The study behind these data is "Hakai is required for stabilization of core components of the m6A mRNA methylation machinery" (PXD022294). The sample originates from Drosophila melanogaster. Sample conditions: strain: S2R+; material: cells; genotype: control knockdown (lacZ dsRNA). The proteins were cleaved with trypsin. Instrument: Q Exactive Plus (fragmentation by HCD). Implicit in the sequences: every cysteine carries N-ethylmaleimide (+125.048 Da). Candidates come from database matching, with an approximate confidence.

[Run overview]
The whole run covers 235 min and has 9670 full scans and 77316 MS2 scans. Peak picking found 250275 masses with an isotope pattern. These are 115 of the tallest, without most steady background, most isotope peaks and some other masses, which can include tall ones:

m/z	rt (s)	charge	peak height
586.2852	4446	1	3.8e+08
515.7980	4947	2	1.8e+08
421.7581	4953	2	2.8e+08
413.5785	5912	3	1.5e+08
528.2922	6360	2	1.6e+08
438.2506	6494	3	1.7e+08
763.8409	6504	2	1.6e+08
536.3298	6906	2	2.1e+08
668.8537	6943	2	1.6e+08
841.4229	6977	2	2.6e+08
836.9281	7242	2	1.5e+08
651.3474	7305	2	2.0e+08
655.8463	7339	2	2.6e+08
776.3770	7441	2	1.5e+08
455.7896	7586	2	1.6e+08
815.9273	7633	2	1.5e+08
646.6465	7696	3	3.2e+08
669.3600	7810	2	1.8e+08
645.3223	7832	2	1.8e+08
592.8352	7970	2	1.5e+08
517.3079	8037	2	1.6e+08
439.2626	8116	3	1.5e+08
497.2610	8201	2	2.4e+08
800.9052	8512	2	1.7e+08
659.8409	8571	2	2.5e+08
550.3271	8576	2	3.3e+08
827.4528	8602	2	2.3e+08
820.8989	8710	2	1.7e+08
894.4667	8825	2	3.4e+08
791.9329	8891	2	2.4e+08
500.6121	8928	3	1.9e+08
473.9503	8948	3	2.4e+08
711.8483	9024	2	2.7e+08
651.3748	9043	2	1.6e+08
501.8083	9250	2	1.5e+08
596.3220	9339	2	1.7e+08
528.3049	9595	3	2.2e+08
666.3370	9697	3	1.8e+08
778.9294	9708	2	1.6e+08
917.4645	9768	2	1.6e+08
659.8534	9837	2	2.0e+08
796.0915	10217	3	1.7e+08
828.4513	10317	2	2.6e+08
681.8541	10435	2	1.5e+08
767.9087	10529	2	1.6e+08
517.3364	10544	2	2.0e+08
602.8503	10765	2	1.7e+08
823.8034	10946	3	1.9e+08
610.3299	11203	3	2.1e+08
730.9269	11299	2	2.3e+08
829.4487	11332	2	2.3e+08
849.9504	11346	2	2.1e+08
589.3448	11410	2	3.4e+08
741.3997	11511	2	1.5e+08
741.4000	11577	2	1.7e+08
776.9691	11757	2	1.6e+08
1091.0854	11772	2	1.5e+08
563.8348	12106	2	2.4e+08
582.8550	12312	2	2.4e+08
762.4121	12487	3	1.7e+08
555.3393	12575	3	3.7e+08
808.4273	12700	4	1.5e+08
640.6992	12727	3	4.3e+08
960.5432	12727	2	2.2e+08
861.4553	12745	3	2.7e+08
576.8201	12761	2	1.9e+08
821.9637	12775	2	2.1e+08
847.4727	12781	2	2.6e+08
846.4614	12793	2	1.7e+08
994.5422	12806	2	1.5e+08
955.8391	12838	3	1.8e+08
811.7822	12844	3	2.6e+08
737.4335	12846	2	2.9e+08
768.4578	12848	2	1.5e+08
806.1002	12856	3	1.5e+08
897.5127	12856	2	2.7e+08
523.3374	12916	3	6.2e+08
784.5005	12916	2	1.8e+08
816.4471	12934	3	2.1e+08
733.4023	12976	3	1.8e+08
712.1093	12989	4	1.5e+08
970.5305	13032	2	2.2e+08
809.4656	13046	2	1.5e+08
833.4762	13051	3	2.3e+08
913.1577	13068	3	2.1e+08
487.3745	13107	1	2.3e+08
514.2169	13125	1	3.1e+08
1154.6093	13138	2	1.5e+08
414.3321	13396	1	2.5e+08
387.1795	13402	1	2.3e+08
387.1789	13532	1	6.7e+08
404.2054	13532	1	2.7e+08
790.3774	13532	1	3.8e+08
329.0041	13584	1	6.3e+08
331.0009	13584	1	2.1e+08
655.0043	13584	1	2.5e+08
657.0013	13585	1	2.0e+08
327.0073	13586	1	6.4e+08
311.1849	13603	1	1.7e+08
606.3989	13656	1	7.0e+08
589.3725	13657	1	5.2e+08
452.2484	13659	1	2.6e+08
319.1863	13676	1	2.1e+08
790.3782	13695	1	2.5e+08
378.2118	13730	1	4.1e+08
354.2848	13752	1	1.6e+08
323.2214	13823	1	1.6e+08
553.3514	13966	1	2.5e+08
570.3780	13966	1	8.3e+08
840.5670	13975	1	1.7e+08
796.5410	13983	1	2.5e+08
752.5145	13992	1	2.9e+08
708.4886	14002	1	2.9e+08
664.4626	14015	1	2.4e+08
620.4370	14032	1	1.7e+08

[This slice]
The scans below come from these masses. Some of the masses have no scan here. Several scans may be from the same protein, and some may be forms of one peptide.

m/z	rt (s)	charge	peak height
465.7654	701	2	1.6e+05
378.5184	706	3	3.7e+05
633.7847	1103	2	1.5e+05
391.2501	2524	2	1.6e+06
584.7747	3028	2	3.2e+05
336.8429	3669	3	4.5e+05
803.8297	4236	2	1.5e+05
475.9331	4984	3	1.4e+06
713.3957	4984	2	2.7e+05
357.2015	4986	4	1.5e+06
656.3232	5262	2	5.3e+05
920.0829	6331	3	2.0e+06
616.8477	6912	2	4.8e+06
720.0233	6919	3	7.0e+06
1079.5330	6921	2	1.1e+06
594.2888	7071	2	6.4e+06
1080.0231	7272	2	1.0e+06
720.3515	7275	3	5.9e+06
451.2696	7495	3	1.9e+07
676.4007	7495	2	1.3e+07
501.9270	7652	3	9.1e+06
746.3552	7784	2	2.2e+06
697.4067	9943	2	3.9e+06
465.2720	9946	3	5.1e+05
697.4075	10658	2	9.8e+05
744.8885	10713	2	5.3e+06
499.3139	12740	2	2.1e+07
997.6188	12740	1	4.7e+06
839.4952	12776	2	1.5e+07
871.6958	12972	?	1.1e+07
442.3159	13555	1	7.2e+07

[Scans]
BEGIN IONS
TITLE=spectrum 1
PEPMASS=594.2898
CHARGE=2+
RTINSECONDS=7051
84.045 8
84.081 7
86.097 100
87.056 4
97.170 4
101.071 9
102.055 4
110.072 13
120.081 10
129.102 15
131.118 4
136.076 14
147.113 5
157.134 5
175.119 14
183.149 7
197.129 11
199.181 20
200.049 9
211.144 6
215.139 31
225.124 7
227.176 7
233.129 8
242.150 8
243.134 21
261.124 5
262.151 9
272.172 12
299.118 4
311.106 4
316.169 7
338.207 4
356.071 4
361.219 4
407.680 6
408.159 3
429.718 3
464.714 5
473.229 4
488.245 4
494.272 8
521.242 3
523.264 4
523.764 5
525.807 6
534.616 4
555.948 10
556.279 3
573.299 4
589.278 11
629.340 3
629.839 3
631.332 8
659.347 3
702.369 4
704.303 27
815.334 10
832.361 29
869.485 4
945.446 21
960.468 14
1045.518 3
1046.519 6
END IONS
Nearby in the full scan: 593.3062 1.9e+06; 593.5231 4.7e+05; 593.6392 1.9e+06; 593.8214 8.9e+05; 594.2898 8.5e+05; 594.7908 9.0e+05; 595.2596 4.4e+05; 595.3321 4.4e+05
Peptide matches:
- ELLQDCVSR	confident, 99%
Source protein: RRP12-like protein (CG2691, Q9VYA7)
Peaks accounted for:
84.045 Imm-E-H2O
86.097 Imm-L/I
101.071 Imm-Q
102.055 a1
175.119 y1
199.181 int. LL-CO
215.139 a2
225.124 b2-H2O
227.176 int. LL
242.150 int. LQ
243.134 b2
262.151 y2
338.207 b3-H2O
361.219 y3
407.680 y6-H2O 2+
464.714 y7-NH3 2+
473.229 y7 2+
589.278 y4
704.303 y5
815.334 y6-NH3
832.361 y6
945.446 y7

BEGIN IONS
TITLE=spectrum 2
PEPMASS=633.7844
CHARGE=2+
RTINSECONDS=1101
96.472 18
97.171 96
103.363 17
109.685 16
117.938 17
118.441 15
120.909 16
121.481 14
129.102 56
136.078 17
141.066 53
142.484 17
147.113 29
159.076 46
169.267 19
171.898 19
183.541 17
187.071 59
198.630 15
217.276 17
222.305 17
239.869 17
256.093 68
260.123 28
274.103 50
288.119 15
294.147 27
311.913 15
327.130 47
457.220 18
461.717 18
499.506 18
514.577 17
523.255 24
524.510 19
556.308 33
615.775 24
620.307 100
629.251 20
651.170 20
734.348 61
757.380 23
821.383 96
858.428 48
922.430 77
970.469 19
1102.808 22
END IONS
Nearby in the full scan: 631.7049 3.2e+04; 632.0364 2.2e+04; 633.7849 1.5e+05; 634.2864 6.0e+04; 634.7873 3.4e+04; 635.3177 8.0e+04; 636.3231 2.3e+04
Peptide matches:
- GESATSNPTQM[+15.9949]K	confident, 99%
Source protein: RRP12-like protein (CG2691, Q9VYA7)
Peaks accounted for:
129.102 y1-H2O
147.113 y1
159.076 a2
187.071 b2
256.093 b3-H2O
260.123 int. SAT
274.103 b3
288.119 int. ESA
294.147 y2
327.130 b4-H2O
461.717 y8 2+
523.255 y4
556.308 y5-CH4SO
620.307 y5
629.251 b7-H2O
734.348 y6
757.380 y7-CH4SO
821.383 y7
858.428 y8-CH4SO
922.430 y8

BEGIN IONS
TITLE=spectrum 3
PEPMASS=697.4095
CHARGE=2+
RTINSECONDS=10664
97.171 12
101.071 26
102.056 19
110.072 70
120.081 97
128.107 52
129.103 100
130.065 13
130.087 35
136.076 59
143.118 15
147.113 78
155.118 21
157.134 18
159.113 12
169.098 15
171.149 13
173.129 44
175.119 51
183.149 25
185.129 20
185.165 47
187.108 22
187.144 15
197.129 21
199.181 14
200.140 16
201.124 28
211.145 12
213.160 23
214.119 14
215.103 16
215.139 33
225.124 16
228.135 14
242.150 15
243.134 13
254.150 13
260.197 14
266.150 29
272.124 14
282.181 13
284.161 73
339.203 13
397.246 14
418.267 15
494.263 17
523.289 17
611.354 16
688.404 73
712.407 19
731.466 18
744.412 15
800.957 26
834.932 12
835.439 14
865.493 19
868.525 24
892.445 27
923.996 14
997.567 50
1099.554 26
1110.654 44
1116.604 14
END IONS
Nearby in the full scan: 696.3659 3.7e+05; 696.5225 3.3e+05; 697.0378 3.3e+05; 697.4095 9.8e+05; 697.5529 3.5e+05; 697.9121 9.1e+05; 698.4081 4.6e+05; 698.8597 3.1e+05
Peptide matches:
- [+42.0106]-LQIEHTVISAIK	fairly confident, 85%
Source protein: RRP12-like protein (CG2691, Q9VYA7)
Peaks accounted for:
101.071 Imm-Q
102.056 Imm-E
110.072 Imm-H
128.107 a1
129.103 y1-H2O
130.087 y1-NH3
147.113 y1
260.197 y2
266.150 b2-H2O
284.161 b2
397.246 b3
418.267 y4
523.289 b9-H2O 2+
688.404 precursor-H2O 2+
731.466 y7
868.525 y8
997.567 y9
1110.654 y10
1116.604 b10-H2O

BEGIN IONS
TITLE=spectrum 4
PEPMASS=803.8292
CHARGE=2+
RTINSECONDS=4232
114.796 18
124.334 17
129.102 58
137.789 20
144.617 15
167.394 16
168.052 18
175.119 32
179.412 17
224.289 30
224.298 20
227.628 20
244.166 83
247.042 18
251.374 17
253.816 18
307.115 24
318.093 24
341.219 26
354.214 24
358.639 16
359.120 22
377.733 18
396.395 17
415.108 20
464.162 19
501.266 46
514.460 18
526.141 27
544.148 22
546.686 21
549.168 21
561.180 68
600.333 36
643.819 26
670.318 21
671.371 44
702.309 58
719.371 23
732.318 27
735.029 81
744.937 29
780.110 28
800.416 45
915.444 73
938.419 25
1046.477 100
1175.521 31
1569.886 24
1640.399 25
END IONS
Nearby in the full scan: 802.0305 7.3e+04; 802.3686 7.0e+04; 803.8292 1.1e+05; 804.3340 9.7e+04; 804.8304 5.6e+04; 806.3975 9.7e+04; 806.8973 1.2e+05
Peptide matches:
- SDDNEMDEAVEQPK	confident, 99%
Source protein: RRP12-like protein (CG2691, Q9VYA7)
Peaks accounted for:
129.102 y1-H2O
244.166 y2
318.093 b3
354.214 y3-H2O
359.120 int. DNE
415.108 b4-NH3
501.266 y4
544.148 b5-NH3
561.180 b5
600.333 y5
671.371 y6
800.416 y7
915.444 y8
1046.477 y9
1175.521 y10

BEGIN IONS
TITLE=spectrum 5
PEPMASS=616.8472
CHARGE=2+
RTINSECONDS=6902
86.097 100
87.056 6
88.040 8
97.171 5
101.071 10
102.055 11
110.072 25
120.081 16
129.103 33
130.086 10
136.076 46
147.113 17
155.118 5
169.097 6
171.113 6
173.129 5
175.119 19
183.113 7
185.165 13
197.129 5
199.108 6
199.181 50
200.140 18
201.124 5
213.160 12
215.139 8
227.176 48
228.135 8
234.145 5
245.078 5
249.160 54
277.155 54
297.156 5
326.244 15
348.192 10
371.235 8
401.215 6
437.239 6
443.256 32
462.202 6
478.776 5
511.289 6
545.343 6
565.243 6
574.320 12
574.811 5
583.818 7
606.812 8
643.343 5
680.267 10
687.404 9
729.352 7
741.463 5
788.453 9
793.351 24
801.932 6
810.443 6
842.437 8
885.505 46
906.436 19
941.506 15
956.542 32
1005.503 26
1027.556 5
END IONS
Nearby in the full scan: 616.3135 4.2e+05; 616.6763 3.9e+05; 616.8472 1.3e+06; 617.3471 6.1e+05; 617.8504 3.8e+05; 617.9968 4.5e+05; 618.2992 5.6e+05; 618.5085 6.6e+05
Peptide matches:
- YLAPTLGAAVEK	confident, 99%
Source protein: RRP12-like protein (CG2691, Q9VYA7)
Peaks accounted for:
86.097 Imm-L/I
102.055 Imm-E
129.103 y1-H2O
130.086 y1-NH3
136.076 Imm-Y
147.113 y1
169.097 int. AP
171.113 int. LG
197.129 int. TL-H2O
199.108 int. PT
215.139 int. TL
249.160 a2
277.155 b2
348.192 b3
443.256 y9 2+
478.776 y10 2+
511.289 int. PTLGAA
574.320 y6
687.404 y7
788.453 y8
885.505 y9
956.542 y10

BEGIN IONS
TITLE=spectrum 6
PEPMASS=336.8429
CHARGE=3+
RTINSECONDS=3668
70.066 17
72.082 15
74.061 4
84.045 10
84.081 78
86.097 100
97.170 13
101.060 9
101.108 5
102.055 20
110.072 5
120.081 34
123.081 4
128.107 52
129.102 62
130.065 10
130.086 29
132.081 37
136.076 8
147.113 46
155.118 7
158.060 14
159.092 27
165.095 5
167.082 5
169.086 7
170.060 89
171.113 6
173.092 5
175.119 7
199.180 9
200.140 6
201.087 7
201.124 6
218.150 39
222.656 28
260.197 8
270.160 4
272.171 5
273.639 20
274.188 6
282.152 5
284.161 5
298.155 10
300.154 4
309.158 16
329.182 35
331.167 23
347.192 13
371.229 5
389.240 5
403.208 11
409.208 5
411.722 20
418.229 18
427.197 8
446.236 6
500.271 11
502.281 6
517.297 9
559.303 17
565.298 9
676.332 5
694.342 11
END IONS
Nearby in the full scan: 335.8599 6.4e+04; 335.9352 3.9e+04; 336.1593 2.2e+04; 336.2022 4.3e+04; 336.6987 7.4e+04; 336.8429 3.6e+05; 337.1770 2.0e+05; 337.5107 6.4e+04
Peptide matches:
- WKEFAEAK	confident, 99%
Source protein: RRP12-like protein (CG2691, Q9VYA7)
Peaks accounted for:
74.061 y1 2+
84.045 Imm-E-H2O
84.081 Imm-K-NH3
101.108 Imm-K
102.055 Imm-E
120.081 Imm-F
129.102 y1-H2O
130.086 y1-NH3
147.113 y1
159.092 Imm-W
165.095 y3-H2O 2+
200.140 y2-H2O
201.124 y2-NH3
218.150 y2
298.155 b2-NH3
329.182 y3-H2O
331.167 precursor-NH3 3+
347.192 y3
403.208 y7-NH3 2+
411.722 y7 2+
418.229 y4
427.197 b3-NH3
565.298 y5
676.332 y6-H2O
694.342 y6

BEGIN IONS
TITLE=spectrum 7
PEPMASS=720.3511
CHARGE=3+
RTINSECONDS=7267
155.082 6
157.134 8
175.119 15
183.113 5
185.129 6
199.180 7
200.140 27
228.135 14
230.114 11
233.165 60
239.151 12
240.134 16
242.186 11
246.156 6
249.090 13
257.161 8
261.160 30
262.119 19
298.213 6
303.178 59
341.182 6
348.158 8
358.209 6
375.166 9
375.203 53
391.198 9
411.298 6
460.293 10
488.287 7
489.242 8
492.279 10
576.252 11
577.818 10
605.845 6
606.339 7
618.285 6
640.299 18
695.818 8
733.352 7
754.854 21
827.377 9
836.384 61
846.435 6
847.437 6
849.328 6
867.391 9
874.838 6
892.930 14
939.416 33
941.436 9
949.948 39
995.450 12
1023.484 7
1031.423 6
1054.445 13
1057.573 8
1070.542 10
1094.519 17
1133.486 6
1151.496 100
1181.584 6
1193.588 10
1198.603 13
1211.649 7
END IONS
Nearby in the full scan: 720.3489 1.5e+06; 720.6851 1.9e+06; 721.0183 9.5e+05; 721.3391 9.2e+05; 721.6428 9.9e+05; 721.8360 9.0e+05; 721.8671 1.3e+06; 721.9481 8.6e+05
Peptide matches:
- LFNIYTQKPN[+0.9840]GTYEADQR	confident, 99%
Source protein: RRP12-like protein (CG2691, Q9VYA7)
Peaks accounted for:
175.119 y1
200.140 int. NI-CO
228.135 int. NI
230.114 int. TQ
233.165 a2
257.161 int. QK
261.160 b2
262.119 int. FN
303.178 y2
341.182 int. KPN[+0.9840]
358.209 int. TQK
375.203 b3
391.198 int. NIY
460.293 a4
488.287 b4
489.242 y4
576.252 y10 2+
618.285 y5
640.299 y11 2+
695.818 y12-NH3 2+
754.854 y13 2+
836.384 y14 2+
892.930 y15 2+
939.416 y8
941.436 y16-NH3 2+
949.948 y16 2+
1023.484 y17 2+
1054.445 y9
1133.486 y10-H2O
1151.496 y10

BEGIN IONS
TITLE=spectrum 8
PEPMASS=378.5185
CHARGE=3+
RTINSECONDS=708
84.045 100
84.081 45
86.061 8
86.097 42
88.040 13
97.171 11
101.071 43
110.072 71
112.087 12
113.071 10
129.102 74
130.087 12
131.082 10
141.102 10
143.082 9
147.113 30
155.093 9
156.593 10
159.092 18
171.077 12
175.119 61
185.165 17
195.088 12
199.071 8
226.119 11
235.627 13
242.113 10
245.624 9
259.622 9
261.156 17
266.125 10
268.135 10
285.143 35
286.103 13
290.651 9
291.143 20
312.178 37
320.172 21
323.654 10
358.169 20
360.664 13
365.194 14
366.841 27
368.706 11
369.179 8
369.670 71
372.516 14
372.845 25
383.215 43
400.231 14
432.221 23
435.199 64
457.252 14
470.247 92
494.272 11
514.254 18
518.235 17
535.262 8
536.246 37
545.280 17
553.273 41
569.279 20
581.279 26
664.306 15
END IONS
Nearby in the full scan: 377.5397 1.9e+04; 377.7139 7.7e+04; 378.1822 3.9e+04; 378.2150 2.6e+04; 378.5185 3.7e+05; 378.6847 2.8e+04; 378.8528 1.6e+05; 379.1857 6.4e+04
Peptide matches:
- RYDTQSAHR	confident, 99%
Source protein: RRP12-like protein (CG2691, Q9VYA7)
Peaks accounted for:
84.045 Imm-Q-NH3
88.040 Imm-D
101.071 Imm-Q
110.072 Imm-H
112.087 Imm-R-NH3
156.593 y2 2+
175.119 y1
235.627 y4 2+
259.622 b4-H2O 2+
290.651 y5-H2O 2+
291.143 y5-NH3 2+
312.178 y2
320.172 b2
323.654 b5-H2O 2+
372.516 precursor-H2O 3+
372.845 precursor-NH3 3+
383.215 y3
435.199 b3
470.247 y4
518.235 b4-H2O
536.246 b4
581.279 y5-NH3
664.306 b5

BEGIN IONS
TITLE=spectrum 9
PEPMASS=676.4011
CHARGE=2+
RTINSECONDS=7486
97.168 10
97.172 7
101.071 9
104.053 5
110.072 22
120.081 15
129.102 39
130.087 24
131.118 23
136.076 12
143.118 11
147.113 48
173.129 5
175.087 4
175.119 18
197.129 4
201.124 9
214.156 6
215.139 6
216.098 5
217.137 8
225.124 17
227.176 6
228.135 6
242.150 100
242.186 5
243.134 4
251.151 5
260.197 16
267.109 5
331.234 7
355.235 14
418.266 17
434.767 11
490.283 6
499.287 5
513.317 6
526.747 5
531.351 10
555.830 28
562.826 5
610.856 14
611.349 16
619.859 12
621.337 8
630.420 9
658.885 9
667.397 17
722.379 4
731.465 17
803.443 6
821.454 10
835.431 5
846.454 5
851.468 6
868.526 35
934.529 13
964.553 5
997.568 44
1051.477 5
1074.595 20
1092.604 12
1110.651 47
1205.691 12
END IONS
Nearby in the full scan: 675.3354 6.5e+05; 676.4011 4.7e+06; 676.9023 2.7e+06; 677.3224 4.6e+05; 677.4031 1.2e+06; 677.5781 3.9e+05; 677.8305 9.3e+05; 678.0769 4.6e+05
Against scan 3, this peptide measures about 42.02 Da lighter. The peaks in common include scan 3's y1, y2, y4, y7, y8, y9 and y10. Shifted by that mass: scan 3's b2 to 242.150, b3 to 355.235.
Peptide matches:
- LQIEHTVISAIK	confident, 99%
Source protein: RRP12-like protein (CG2691, Q9VYA7)
Peaks accounted for:
101.071 Imm-Q
110.072 Imm-H
129.102 y1-H2O
130.087 y1-NH3
147.113 y1
173.129 int. TV-CO
201.124 int. TV
214.156 a2
215.139 int. IE-CO
225.124 b2-NH3
242.150 b2
242.186 y2-H2O
243.134 int. IE
260.197 y2
267.109 int. EH
331.234 y3
355.235 b3
418.266 y4
434.767 y8 2+
490.283 y9-H2O 2+
499.287 y9 2+
531.351 y5
555.830 y10 2+
610.856 y11-H2O 2+
611.349 y11-NH3 2+
619.859 y11 2+
621.337 b5
630.420 y6
667.397 precursor-H2O 2+
722.379 b6
731.465 y7
803.443 b7-H2O
821.454 b7
868.526 y8
934.529 b8
997.568 y9
1074.595 b10-H2O
1092.604 b10
1110.651 y10
1205.691 b11

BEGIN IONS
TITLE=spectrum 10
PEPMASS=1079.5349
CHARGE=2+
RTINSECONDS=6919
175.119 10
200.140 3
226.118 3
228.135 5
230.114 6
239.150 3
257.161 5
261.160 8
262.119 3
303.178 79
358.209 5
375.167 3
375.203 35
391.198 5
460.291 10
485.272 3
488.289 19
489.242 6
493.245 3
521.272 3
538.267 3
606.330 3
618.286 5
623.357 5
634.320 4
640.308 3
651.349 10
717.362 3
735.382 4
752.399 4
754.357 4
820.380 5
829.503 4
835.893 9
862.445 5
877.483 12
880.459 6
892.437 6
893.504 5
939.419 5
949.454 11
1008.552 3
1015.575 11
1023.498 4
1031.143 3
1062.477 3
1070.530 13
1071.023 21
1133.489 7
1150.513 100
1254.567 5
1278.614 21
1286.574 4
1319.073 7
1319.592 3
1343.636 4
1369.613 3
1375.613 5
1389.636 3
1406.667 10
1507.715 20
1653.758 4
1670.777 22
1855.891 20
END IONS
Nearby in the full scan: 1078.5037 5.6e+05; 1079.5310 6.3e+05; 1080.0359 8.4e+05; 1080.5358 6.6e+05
Against scan 7, this peptide measures about 0.98 Da lighter. Shared peaks include that scan's b2, b3, b4, y1, y2, y4, y5 and y8. Shifted by that mass, divided by the ion's charge: that scan's y10 to 1150.513, y13 2+ to 754.357, y14 2+ to 835.893, y15 2+ to 892.437, y16 2+ to 949.454.
Peptide matches:
- LFNIYTQKPNGTYEADQR	confident, 99%
Source protein: RRP12-like protein (CG2691, Q9VYA7)
Peaks accounted for:
175.119 y1
200.140 int. NI-CO
228.135 int. NI
230.114 int. TQ
257.161 int. QK
261.160 b2
262.119 int. FN
303.178 y2
358.209 int. TQK
375.203 b3
391.198 int. NIY
460.291 a4
488.289 b4
489.242 y4
521.272 int. YTQK
538.267 int. FNIY
618.286 y5
623.357 a5
634.320 b5-NH3
651.349 b5
752.399 b6
754.357 y13 2+
835.893 y14 2+
862.445 b7-H2O
880.459 b7
892.437 y15 2+
939.419 y8
949.454 y16 2+
1008.552 b8
1070.530 precursor-H2O 2+
1071.023 precursor-NH3 2+
1133.489 y10-NH3
1150.513 y10
1278.614 y11
1389.636 y12-NH3
1406.667 y12
1507.715 y13
1653.758 y14-NH3
1670.777 y14
1855.891 b16

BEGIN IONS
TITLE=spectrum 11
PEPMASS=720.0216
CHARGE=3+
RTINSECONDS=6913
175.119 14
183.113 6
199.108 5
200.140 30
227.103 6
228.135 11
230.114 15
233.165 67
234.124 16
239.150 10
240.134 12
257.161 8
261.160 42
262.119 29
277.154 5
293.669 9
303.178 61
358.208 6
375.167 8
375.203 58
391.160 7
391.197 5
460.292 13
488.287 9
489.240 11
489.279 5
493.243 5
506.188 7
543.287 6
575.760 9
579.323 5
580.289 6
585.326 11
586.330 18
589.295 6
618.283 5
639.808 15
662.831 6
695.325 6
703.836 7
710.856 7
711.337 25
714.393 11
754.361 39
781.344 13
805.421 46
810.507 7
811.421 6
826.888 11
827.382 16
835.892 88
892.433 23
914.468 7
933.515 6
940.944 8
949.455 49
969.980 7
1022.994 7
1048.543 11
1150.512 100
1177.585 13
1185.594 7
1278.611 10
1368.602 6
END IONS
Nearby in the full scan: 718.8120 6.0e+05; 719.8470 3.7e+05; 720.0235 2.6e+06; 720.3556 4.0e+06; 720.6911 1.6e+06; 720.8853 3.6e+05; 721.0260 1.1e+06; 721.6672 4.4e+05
The same neutral mass as scan 10, at another charge and at about the same time. Shared peaks include that scan's y4, y5, y10, y11, y13 2+, y14 2+, y15 2+ and y16 2+.
Peptide matches:
- LFNIYTQKPNGTYEADQR	confident, 99%
Source protein: RRP12-like protein (CG2691, Q9VYA7)
Peaks accounted for:
175.119 y1
200.140 int. NI-CO
228.135 int. NI
230.114 int. TQ
233.165 a2
234.124 int. FN-CO
257.161 int. QK
261.160 b2
262.119 int. FN
277.154 int. IY
303.178 y2
358.208 int. TQK
375.203 b3
391.197 int. NIY
460.292 a4
488.287 b4
489.240 y4
575.760 y10 2+
618.283 y5
639.808 y11 2+
695.325 y12-NH3 2+
703.836 y12 2+
754.361 y13 2+
781.344 y6
827.382 y14-NH3 2+
835.892 y14 2+
892.433 y15 2+
940.944 y16-NH3 2+
949.455 y16 2+
1022.994 y17 2+
1150.512 y10
1278.611 y11

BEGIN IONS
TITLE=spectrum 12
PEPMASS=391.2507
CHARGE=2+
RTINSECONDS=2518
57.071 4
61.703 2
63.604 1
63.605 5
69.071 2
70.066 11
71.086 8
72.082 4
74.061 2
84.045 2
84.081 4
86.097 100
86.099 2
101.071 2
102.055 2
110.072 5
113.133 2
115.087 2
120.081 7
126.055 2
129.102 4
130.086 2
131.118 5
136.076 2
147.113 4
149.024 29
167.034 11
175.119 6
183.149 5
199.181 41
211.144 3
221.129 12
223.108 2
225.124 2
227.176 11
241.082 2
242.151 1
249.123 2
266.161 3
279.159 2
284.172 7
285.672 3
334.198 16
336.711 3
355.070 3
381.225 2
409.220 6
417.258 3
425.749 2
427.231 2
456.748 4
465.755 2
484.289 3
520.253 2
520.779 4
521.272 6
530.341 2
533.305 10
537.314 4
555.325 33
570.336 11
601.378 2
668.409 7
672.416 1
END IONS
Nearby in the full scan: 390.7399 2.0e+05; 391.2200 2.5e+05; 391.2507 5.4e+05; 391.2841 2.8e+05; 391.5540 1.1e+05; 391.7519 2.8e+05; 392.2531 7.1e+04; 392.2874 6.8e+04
Peptide matches:
- IIASLHK	fairly confident, 90%
Source protein: RRP12-like protein (CG2691, Q9VYA7)
Peaks accounted for:
84.081 Imm-K-NH3
86.097 Imm-L/I
110.072 Imm-H
129.102 y1-H2O
130.086 y1-NH3
147.113 y1
199.181 a2
227.176 b2
266.161 y2-H2O
284.172 y2
409.220 int. ASLH
484.289 y4
537.314 y5-H2O
555.325 y5
668.409 y6

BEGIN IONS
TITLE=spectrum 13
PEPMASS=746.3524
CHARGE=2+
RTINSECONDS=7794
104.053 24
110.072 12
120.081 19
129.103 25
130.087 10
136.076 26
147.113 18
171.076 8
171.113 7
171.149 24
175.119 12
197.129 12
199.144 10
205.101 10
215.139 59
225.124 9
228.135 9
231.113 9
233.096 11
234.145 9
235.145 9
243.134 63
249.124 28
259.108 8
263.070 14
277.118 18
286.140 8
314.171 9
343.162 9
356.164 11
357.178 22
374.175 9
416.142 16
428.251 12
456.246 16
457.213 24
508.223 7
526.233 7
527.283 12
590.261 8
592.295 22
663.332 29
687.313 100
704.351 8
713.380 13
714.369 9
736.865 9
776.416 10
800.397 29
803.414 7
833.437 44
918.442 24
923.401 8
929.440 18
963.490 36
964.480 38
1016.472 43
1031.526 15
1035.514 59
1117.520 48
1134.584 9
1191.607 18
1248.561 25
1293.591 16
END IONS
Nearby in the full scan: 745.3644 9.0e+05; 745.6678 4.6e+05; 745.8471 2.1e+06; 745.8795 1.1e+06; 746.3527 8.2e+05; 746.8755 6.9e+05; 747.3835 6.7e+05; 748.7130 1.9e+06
Peptide matches:
- ELMTSELPSCQK at M+1	fairly confident, 90%
Source protein: RRP12-like protein (CG2691, Q9VYA7)
Peaks accounted for:
104.053 Imm-M
129.103 y1-H2O
130.087 y1-NH3
147.113 y1
215.139 a2
225.124 b2-H2O
243.134 b2
356.164 b3-H2O
374.175 b3
457.213 b4-H2O
526.233 int. LPSC
590.261 y4
687.313 y5
800.397 y6
929.440 y7
1016.472 y8
1117.520 y9
1248.561 y10

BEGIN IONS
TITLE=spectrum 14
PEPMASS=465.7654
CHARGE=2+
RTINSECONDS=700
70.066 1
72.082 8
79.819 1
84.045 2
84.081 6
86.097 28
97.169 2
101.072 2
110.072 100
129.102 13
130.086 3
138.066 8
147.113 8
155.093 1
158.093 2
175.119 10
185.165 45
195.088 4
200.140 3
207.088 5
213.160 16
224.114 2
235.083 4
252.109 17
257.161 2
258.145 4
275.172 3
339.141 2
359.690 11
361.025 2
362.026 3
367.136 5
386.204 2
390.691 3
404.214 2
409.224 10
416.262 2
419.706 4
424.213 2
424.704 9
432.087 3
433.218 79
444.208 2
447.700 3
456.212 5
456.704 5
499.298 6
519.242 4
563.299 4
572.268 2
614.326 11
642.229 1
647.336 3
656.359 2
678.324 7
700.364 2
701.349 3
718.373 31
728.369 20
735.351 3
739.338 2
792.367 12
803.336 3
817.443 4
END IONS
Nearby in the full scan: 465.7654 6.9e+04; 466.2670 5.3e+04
Peptide matches:
- LVAKDEQK	confident, 99%
Source protein: RRP12-like protein (CG2691, Q9VYA7)
Peaks accounted for:
72.082 Imm-V
84.045 Imm-E-H2O
84.081 Imm-K-NH3
86.097 Imm-L/I
101.072 Imm-Q
129.102 y1-H2O
130.086 y1-NH3
147.113 y1
185.165 a2
213.160 b2
257.161 y2-H2O
258.145 y2-NH3
275.172 y2
359.690 y6 2+
386.204 y3-H2O
404.214 y3
409.224 y7 2+
444.208 int. AKDE
519.242 y4
647.336 y5
656.359 b6
700.364 y6-H2O
701.349 y6-NH3
718.373 y6
817.443 y7
Likely also present: HNDM[+15.9949]QIR [z=2] - y1 175.119, b2 252.109, b3 367.136, y3 416.262, y4 563.299, b5 642.229, y5 678.324, y6 792.367

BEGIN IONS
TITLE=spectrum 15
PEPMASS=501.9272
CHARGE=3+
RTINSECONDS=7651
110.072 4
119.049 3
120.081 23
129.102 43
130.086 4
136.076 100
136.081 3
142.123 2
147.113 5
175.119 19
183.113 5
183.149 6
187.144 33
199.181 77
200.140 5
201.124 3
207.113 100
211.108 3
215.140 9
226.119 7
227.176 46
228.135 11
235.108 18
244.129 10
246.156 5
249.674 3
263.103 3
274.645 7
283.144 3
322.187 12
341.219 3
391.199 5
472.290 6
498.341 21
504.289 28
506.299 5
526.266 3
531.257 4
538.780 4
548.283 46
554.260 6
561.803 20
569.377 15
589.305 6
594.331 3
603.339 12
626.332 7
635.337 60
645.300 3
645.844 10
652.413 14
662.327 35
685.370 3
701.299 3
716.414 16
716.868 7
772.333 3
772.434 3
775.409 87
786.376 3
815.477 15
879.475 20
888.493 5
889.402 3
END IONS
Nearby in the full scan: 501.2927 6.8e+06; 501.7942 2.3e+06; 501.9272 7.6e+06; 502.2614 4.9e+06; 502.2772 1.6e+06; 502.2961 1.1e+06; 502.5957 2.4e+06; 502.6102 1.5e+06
Peptide matches:
- AYFDKYM[+15.9949]APILR	confident, 99%
Source protein: RRP12-like protein (CG2691, Q9VYA7)
Peaks accounted for:
120.081 Imm-F
136.076 Imm-Y
175.119 y1
199.181 int. IL-CO
207.113 a2
227.176 int. IL
235.108 b2
244.129 int. DK
249.674 y4 2+
263.103 int. FD
391.199 int. FDK
472.290 y8-CH4SO 2+
498.341 y4
504.289 y8 2+
554.260 int. YFDK
561.803 y9 2+
569.377 y5
603.339 y10-CH4SO 2+
626.332 y10-H2O 2+
635.337 y10 2+
652.413 y6-CH4SO
716.414 y6
716.868 y11 2+
815.477 y7-CH4SO
879.475 y7

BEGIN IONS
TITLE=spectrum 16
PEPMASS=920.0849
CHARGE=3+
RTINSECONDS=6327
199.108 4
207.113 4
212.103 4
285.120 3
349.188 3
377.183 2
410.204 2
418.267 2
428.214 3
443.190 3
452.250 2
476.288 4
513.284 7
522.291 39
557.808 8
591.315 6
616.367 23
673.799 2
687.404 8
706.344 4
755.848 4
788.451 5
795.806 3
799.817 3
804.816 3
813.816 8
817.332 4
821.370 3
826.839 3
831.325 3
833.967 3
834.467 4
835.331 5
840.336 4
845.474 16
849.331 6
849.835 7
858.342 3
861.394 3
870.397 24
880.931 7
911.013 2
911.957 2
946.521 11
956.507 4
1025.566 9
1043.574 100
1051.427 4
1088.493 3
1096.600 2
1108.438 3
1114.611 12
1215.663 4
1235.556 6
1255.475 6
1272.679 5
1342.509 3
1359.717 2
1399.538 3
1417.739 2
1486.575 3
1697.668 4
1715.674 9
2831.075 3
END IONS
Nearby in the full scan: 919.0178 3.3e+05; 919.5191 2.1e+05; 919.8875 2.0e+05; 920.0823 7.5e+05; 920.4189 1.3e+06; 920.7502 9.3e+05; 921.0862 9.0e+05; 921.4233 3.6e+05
Peptide matches:
- SFKLDDDDDGM[+15.9949]SGSGTAPTGTAPTGTIK	confident, 99%
Source protein: RRP12-like protein (CG2691, Q9VYA7)
Peaks accounted for:
199.108 int. PT
207.113 a2
418.267 y4
428.214 int. PTGTA
476.288 b4
513.284 y11-H2O 2+
522.291 y11 2+
557.808 y12 2+
591.315 b5
616.367 y6
687.404 y7
706.344 b6
788.451 y8
813.816 b16-H2O 2+
821.370 b7
845.474 y9
849.331 b17-H2O 2+
849.835 b17-H2O 2+ iso1
858.342 b17 2+
946.521 y10
1025.566 y11-H2O
1043.574 y11
1051.427 b9
1096.600 y12-H2O
1108.438 b10
1114.611 y12
1215.663 y13
1255.475 b11
1272.679 y14
1342.509 b12
1359.717 y15
1399.538 b13
1486.575 b14
1697.668 b17-H2O
1715.674 b17

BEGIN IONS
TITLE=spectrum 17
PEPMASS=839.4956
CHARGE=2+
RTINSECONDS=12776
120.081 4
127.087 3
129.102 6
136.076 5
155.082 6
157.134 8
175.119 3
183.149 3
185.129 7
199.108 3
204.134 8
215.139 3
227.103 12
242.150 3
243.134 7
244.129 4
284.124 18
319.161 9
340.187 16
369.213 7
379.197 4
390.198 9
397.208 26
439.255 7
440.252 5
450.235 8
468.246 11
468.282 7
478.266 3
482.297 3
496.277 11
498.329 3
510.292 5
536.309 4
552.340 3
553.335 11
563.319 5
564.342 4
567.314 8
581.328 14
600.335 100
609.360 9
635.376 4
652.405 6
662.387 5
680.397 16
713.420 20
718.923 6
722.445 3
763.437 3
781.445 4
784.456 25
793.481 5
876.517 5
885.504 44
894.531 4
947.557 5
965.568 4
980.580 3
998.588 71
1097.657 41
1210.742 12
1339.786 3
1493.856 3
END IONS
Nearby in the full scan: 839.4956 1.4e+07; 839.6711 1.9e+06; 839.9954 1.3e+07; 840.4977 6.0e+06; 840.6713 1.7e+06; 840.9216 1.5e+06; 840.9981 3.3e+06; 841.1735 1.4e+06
Peptide matches:
- ALGPELVLTAIPLADGK	confident, 99%
Source protein: RRP12-like protein (CG2691, Q9VYA7)
Peaks accounted for:
127.087 int. GP-CO
129.102 y1-H2O
155.082 int. GP
157.134 a2
185.129 b2
199.108 int. PE-CO
204.134 y2
215.139 int. LT
227.103 int. PE
242.150 b3
243.134 int. EL
284.124 int. GPE
319.161 y3
340.187 int. PEL
390.198 y4
397.208 int. LGPE
439.255 int. PELV
440.252 a5
450.235 b5-H2O
468.246 b5
552.340 int. PELVL
553.335 a6
563.319 b6-H2O
581.328 b6
600.335 y6
652.405 a7
662.387 b7-H2O
680.397 b7
713.420 y7
718.923 y14 2+
784.456 y8
793.481 b8
876.517 b9-H2O
885.504 y9
894.531 b9
947.557 b10-H2O
965.568 b10
980.580 y10-H2O
998.588 y10
1097.657 y11
1210.742 y12
1339.786 y13
1493.856 y15

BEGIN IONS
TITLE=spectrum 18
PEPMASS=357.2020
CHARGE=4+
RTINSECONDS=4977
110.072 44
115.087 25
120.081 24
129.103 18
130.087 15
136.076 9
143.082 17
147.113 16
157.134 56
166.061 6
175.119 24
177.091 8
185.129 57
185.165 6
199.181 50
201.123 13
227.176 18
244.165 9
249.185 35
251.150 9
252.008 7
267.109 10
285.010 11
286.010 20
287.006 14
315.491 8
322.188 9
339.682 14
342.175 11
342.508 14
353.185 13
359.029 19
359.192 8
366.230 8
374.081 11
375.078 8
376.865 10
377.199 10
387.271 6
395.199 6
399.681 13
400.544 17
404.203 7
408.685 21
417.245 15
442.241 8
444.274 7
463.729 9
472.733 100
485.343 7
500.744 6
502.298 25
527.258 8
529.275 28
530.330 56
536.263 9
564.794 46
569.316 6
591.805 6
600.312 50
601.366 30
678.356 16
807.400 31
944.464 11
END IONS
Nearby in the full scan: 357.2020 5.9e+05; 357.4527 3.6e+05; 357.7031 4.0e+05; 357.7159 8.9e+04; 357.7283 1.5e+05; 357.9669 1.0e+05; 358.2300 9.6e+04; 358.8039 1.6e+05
Peptide matches:
- LLAAIHEYRPDK	confident, 99%
Source protein: RRP12-like protein (CG2691, Q9VYA7)
Peaks accounted for:
110.072 Imm-H
115.087 int. AA-CO
129.103 y1-H2O
130.087 y1-NH3
136.076 Imm-Y
143.082 int. AA
147.113 y1
157.134 int. LA-CO
185.129 int. LA
199.181 a2
227.176 b2
251.150 int. IH
267.109 int. HE
315.491 y7 3+
322.188 int. AIH
339.682 y5 2+
353.185 y8 3+
359.192 y3
376.865 y9 3+
377.199 y9 3+ iso1
395.199 y6-H2O 2+
400.544 y10 3+
404.203 y6 2+
463.729 y7-H2O 2+
472.733 y7 2+
529.275 y8 2+
564.794 y9 2+
591.805 y10-NH3 2+
600.312 y10 2+
678.356 y5
807.400 y6
944.464 y7

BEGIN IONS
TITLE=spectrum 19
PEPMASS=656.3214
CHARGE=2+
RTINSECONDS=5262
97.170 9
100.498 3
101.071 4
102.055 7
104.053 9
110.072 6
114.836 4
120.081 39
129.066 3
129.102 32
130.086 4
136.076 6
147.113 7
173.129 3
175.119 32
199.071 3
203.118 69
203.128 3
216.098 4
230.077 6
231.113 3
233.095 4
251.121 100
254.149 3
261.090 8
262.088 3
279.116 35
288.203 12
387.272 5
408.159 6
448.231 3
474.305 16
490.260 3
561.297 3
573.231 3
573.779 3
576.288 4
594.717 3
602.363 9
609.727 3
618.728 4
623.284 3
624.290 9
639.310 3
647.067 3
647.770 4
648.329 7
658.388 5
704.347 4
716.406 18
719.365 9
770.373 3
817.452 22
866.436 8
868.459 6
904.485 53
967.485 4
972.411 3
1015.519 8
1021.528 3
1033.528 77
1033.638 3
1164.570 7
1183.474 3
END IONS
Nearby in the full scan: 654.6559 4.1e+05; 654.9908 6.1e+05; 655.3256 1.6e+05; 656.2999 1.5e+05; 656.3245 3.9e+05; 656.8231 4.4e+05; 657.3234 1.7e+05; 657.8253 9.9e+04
Peptide matches:
- FMESTNQSVIR	confident, 99%
Source protein: RRP12-like protein (CG2691, Q9VYA7)
Peaks accounted for:
101.071 Imm-Q
102.055 Imm-E
104.053 Imm-M
120.081 Imm-F
175.119 y1
216.098 int. TN
233.095 int. ME-CO
251.121 a2
261.090 int. ME
279.116 b2
288.203 y2
387.272 y3
408.159 b3
474.305 y4
573.779 y10-H2O 2+
602.363 y5
716.406 y6
817.452 y7
904.485 y8
1015.519 y9-H2O
1033.528 y9
1164.570 y10
Likely also present: DNNTFASASLDR [z=2] - b2 230.077, y4 490.260, y5 561.297, y6 648.329, y7 719.365, y8 866.436, y9 967.485

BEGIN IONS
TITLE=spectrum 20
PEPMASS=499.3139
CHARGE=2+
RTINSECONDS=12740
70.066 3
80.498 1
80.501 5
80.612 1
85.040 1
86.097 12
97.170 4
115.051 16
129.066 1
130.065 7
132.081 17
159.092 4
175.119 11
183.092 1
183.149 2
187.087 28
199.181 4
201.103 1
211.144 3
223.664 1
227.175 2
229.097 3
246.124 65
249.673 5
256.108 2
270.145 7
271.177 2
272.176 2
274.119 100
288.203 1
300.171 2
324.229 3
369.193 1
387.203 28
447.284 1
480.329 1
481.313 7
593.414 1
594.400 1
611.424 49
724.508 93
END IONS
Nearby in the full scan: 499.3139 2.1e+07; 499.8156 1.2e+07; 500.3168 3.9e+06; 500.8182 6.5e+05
Peptide matches:
- SWLLPLLR	confident, 99%
Source protein: RRP12-like protein (CG2691, Q9VYA7)
Peaks accounted for:
70.066 Imm-P
86.097 Imm-L/I
159.092 Imm-W
175.119 y1
183.149 int. LP-CO
199.181 int. LL-CO
211.144 int. LP
227.175 int. LL
246.124 a2
249.673 y4 2+
256.108 b2-H2O
271.177 y2-NH3
272.176 int. WL-CO
274.119 b2
288.203 y2
300.171 int. WL
324.229 int. LLP
369.193 b3-H2O
387.203 b3
447.284 y7-NH3 2+
480.329 y4-H2O
481.313 y4-NH3
594.400 y5-NH3
611.424 y5
724.508 y6

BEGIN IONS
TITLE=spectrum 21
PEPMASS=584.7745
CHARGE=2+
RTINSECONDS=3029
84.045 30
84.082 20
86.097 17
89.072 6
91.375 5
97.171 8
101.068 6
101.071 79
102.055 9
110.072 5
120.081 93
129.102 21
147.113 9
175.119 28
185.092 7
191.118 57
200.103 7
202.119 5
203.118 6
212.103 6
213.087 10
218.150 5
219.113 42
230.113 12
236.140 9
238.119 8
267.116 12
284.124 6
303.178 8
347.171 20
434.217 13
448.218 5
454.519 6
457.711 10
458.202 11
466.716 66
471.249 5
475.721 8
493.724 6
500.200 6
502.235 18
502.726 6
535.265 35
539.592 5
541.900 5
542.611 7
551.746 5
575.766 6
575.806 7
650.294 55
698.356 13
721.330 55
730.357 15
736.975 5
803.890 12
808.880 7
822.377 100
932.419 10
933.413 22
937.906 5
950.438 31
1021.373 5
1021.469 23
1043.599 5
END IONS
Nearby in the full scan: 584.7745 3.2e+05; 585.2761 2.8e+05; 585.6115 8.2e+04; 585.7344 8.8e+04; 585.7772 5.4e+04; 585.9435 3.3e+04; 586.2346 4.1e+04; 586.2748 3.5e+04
Peptide matches:
- FAQTADTMQR	confident, 99%
Source protein: RRP12-like protein (CG2691, Q9VYA7)
Peaks accounted for:
84.045 Imm-Q-NH3
101.071 Imm-Q
120.081 Imm-F
175.119 y1
191.118 a2
200.103 int. AQ
202.119 int. QT-CO
212.103 int. QT-H2O
219.113 b2
230.113 int. QT
303.178 y2
347.171 b3
434.217 y3
448.218 b4
466.716 y8-H2O 2+
475.721 y8 2+
502.235 b5-NH3
502.726 y9-NH3 2+
535.265 y4
575.766 precursor-H2O 2+
650.294 y5
721.330 y6
822.377 y7
932.419 y8-H2O
933.413 y8-NH3
950.438 y8
1021.469 y9

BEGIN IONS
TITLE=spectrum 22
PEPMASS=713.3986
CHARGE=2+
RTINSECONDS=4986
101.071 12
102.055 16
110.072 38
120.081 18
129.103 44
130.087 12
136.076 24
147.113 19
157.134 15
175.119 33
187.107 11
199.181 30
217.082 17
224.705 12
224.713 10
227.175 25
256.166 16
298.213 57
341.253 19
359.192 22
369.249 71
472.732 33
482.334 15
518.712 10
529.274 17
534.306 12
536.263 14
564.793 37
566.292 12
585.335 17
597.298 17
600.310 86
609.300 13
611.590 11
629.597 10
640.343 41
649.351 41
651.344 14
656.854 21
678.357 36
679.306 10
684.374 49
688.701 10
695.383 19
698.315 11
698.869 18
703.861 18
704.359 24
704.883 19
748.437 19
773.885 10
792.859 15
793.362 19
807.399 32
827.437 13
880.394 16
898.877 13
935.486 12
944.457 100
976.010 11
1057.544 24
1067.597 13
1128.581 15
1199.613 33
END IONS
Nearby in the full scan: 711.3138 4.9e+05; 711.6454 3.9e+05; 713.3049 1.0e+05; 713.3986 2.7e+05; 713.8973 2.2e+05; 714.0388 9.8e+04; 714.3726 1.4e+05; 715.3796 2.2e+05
The same neutral mass as scan 18, at another charge and at about the same time. Shared peaks include scan 18's y3, y5, y6, y7, y7 2+, y8 2+, y9 2+ and y10 2+.
Peptide matches:
- LLAAIHEYRPDK	confident, 99%
Source protein: RRP12-like protein (CG2691, Q9VYA7)
Peaks accounted for:
102.055 Imm-E
110.072 Imm-H
129.103 y1-H2O
130.087 y1-NH3
136.076 Imm-Y
147.113 y1
199.181 a2
227.175 b2
256.166 int. LAA
298.213 b3
341.253 a4
359.192 y3
369.249 b4
472.732 y7 2+
482.334 b5
529.274 y8 2+
534.306 b9 2+
564.793 y9 2+
600.310 y10 2+
640.343 b11 2+
656.854 y11 2+
678.357 y5
704.883 precursor-NH3 2+
748.437 b7
807.399 y6
944.457 y7
1057.544 y8
1067.597 b9
1128.581 y9
1199.613 y10

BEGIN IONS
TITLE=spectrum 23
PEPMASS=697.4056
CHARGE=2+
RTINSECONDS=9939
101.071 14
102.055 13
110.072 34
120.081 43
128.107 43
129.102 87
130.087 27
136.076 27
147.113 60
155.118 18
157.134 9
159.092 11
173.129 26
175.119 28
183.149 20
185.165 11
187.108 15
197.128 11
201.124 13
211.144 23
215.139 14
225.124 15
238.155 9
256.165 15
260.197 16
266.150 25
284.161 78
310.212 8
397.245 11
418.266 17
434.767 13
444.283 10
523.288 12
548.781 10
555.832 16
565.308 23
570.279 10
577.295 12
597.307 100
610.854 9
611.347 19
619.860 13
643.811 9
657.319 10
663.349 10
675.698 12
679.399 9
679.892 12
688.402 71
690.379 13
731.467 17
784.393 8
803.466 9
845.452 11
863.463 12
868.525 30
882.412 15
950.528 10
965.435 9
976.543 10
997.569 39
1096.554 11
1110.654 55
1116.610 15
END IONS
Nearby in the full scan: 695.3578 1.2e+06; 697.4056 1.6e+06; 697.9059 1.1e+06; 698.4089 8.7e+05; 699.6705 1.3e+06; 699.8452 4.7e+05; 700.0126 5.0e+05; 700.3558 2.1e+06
Same precursor as scan 3, but 12 min earlier. Shared peaks include scan 3's b3, y1, y2, y4, y7, y8, y9 and y10.
Peptide matches:
- [+42.0106]-LQIEHTVISAIK	fairly confident, 85%
Source protein: RRP12-like protein (CG2691, Q9VYA7)
Peaks accounted for:
101.071 Imm-Q
102.055 Imm-E
110.072 Imm-H
128.107 a1
129.102 y1-H2O
130.087 y1-NH3
147.113 y1
173.129 int. TV-CO
201.124 int. TV
256.165 a2
260.197 y2
266.150 b2-H2O
284.161 b2
397.245 b3
418.266 y4
434.767 y8 2+
523.288 b9-H2O 2+
555.832 y10 2+
610.854 y11-H2O 2+
611.347 y11-NH3 2+
619.860 y11 2+
663.349 b5
688.402 precursor-H2O 2+
731.467 y7
845.452 b7-H2O
863.463 b7
868.525 y8
976.543 b8
997.569 y9
1110.654 y10
1116.610 b10-H2O

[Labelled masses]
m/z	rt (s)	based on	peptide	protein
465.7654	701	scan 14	LVAKDEQK	CG2691
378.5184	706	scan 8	RYDTQSAHR	CG2691
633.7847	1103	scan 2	GESATSNPTQM[+15.9949]K	CG2691
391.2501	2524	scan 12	IIASLHK	CG2691
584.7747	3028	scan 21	FAQTADTMQR	CG2691
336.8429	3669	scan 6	WKEFAEAK	CG2691
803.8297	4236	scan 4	SDDNEMDEAVEQPK	CG2691
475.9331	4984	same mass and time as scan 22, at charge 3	LLAAIHEYRPDK	CG2691
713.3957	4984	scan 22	LLAAIHEYRPDK	CG2691
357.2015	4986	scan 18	LLAAIHEYRPDK	CG2691
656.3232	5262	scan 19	FMESTNQSVIR	CG2691
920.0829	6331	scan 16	SFKLDDDDDGM[+15.9949]SGSGTAPTGTAPTGTIK	CG2691
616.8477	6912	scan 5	YLAPTLGAAVEK	CG2691
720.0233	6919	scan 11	LFNIYTQKPNGTYEADQR	CG2691
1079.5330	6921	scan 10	LFNIYTQKPNGTYEADQR	CG2691
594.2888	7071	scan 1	ELLQDCVSR	CG2691
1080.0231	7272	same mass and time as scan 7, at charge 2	LFNIYTQKPN[+0.9840]GTYEADQR	CG2691
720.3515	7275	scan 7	LFNIYTQKPN[+0.9840]GTYEADQR	CG2691
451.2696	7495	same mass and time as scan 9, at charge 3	LQIEHTVISAIK	CG2691
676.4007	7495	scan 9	LQIEHTVISAIK	CG2691
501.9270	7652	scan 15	AYFDKYM[+15.9949]APILR	CG2691
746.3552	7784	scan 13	ELMTSELPSCQK at M+1	CG2691
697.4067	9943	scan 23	[+42.0106]-LQIEHTVISAIK	CG2691
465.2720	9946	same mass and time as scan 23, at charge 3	[+42.0106]-LQIEHTVISAIK	CG2691
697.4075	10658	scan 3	[+42.0106]-LQIEHTVISAIK	CG2691
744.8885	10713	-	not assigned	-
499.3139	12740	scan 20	SWLLPLLR	CG2691
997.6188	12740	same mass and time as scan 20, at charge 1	SWLLPLLR	CG2691
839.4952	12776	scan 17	ALGPELVLTAIPLADGK	CG2691
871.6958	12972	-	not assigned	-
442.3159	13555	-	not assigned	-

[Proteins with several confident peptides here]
- Scans 1, 2, 3, 4, 5, 6, 7, 8, 9, 10, 11, 12, 13, 14, 15, 16, 17, 18, 19, 20, 21, 22 and 23: 18 peptides of RRP12-like protein (CG2691, Q9VYA7). These scans cover residues 20-31, 85-112, 209-218, 223-233, 298-311, 405-416, 477-485, 503-509, 551-588, 596-603, 629-636, 670-681, 720-737, 798-809, 815-822 and 836-847 of its 1384 residues.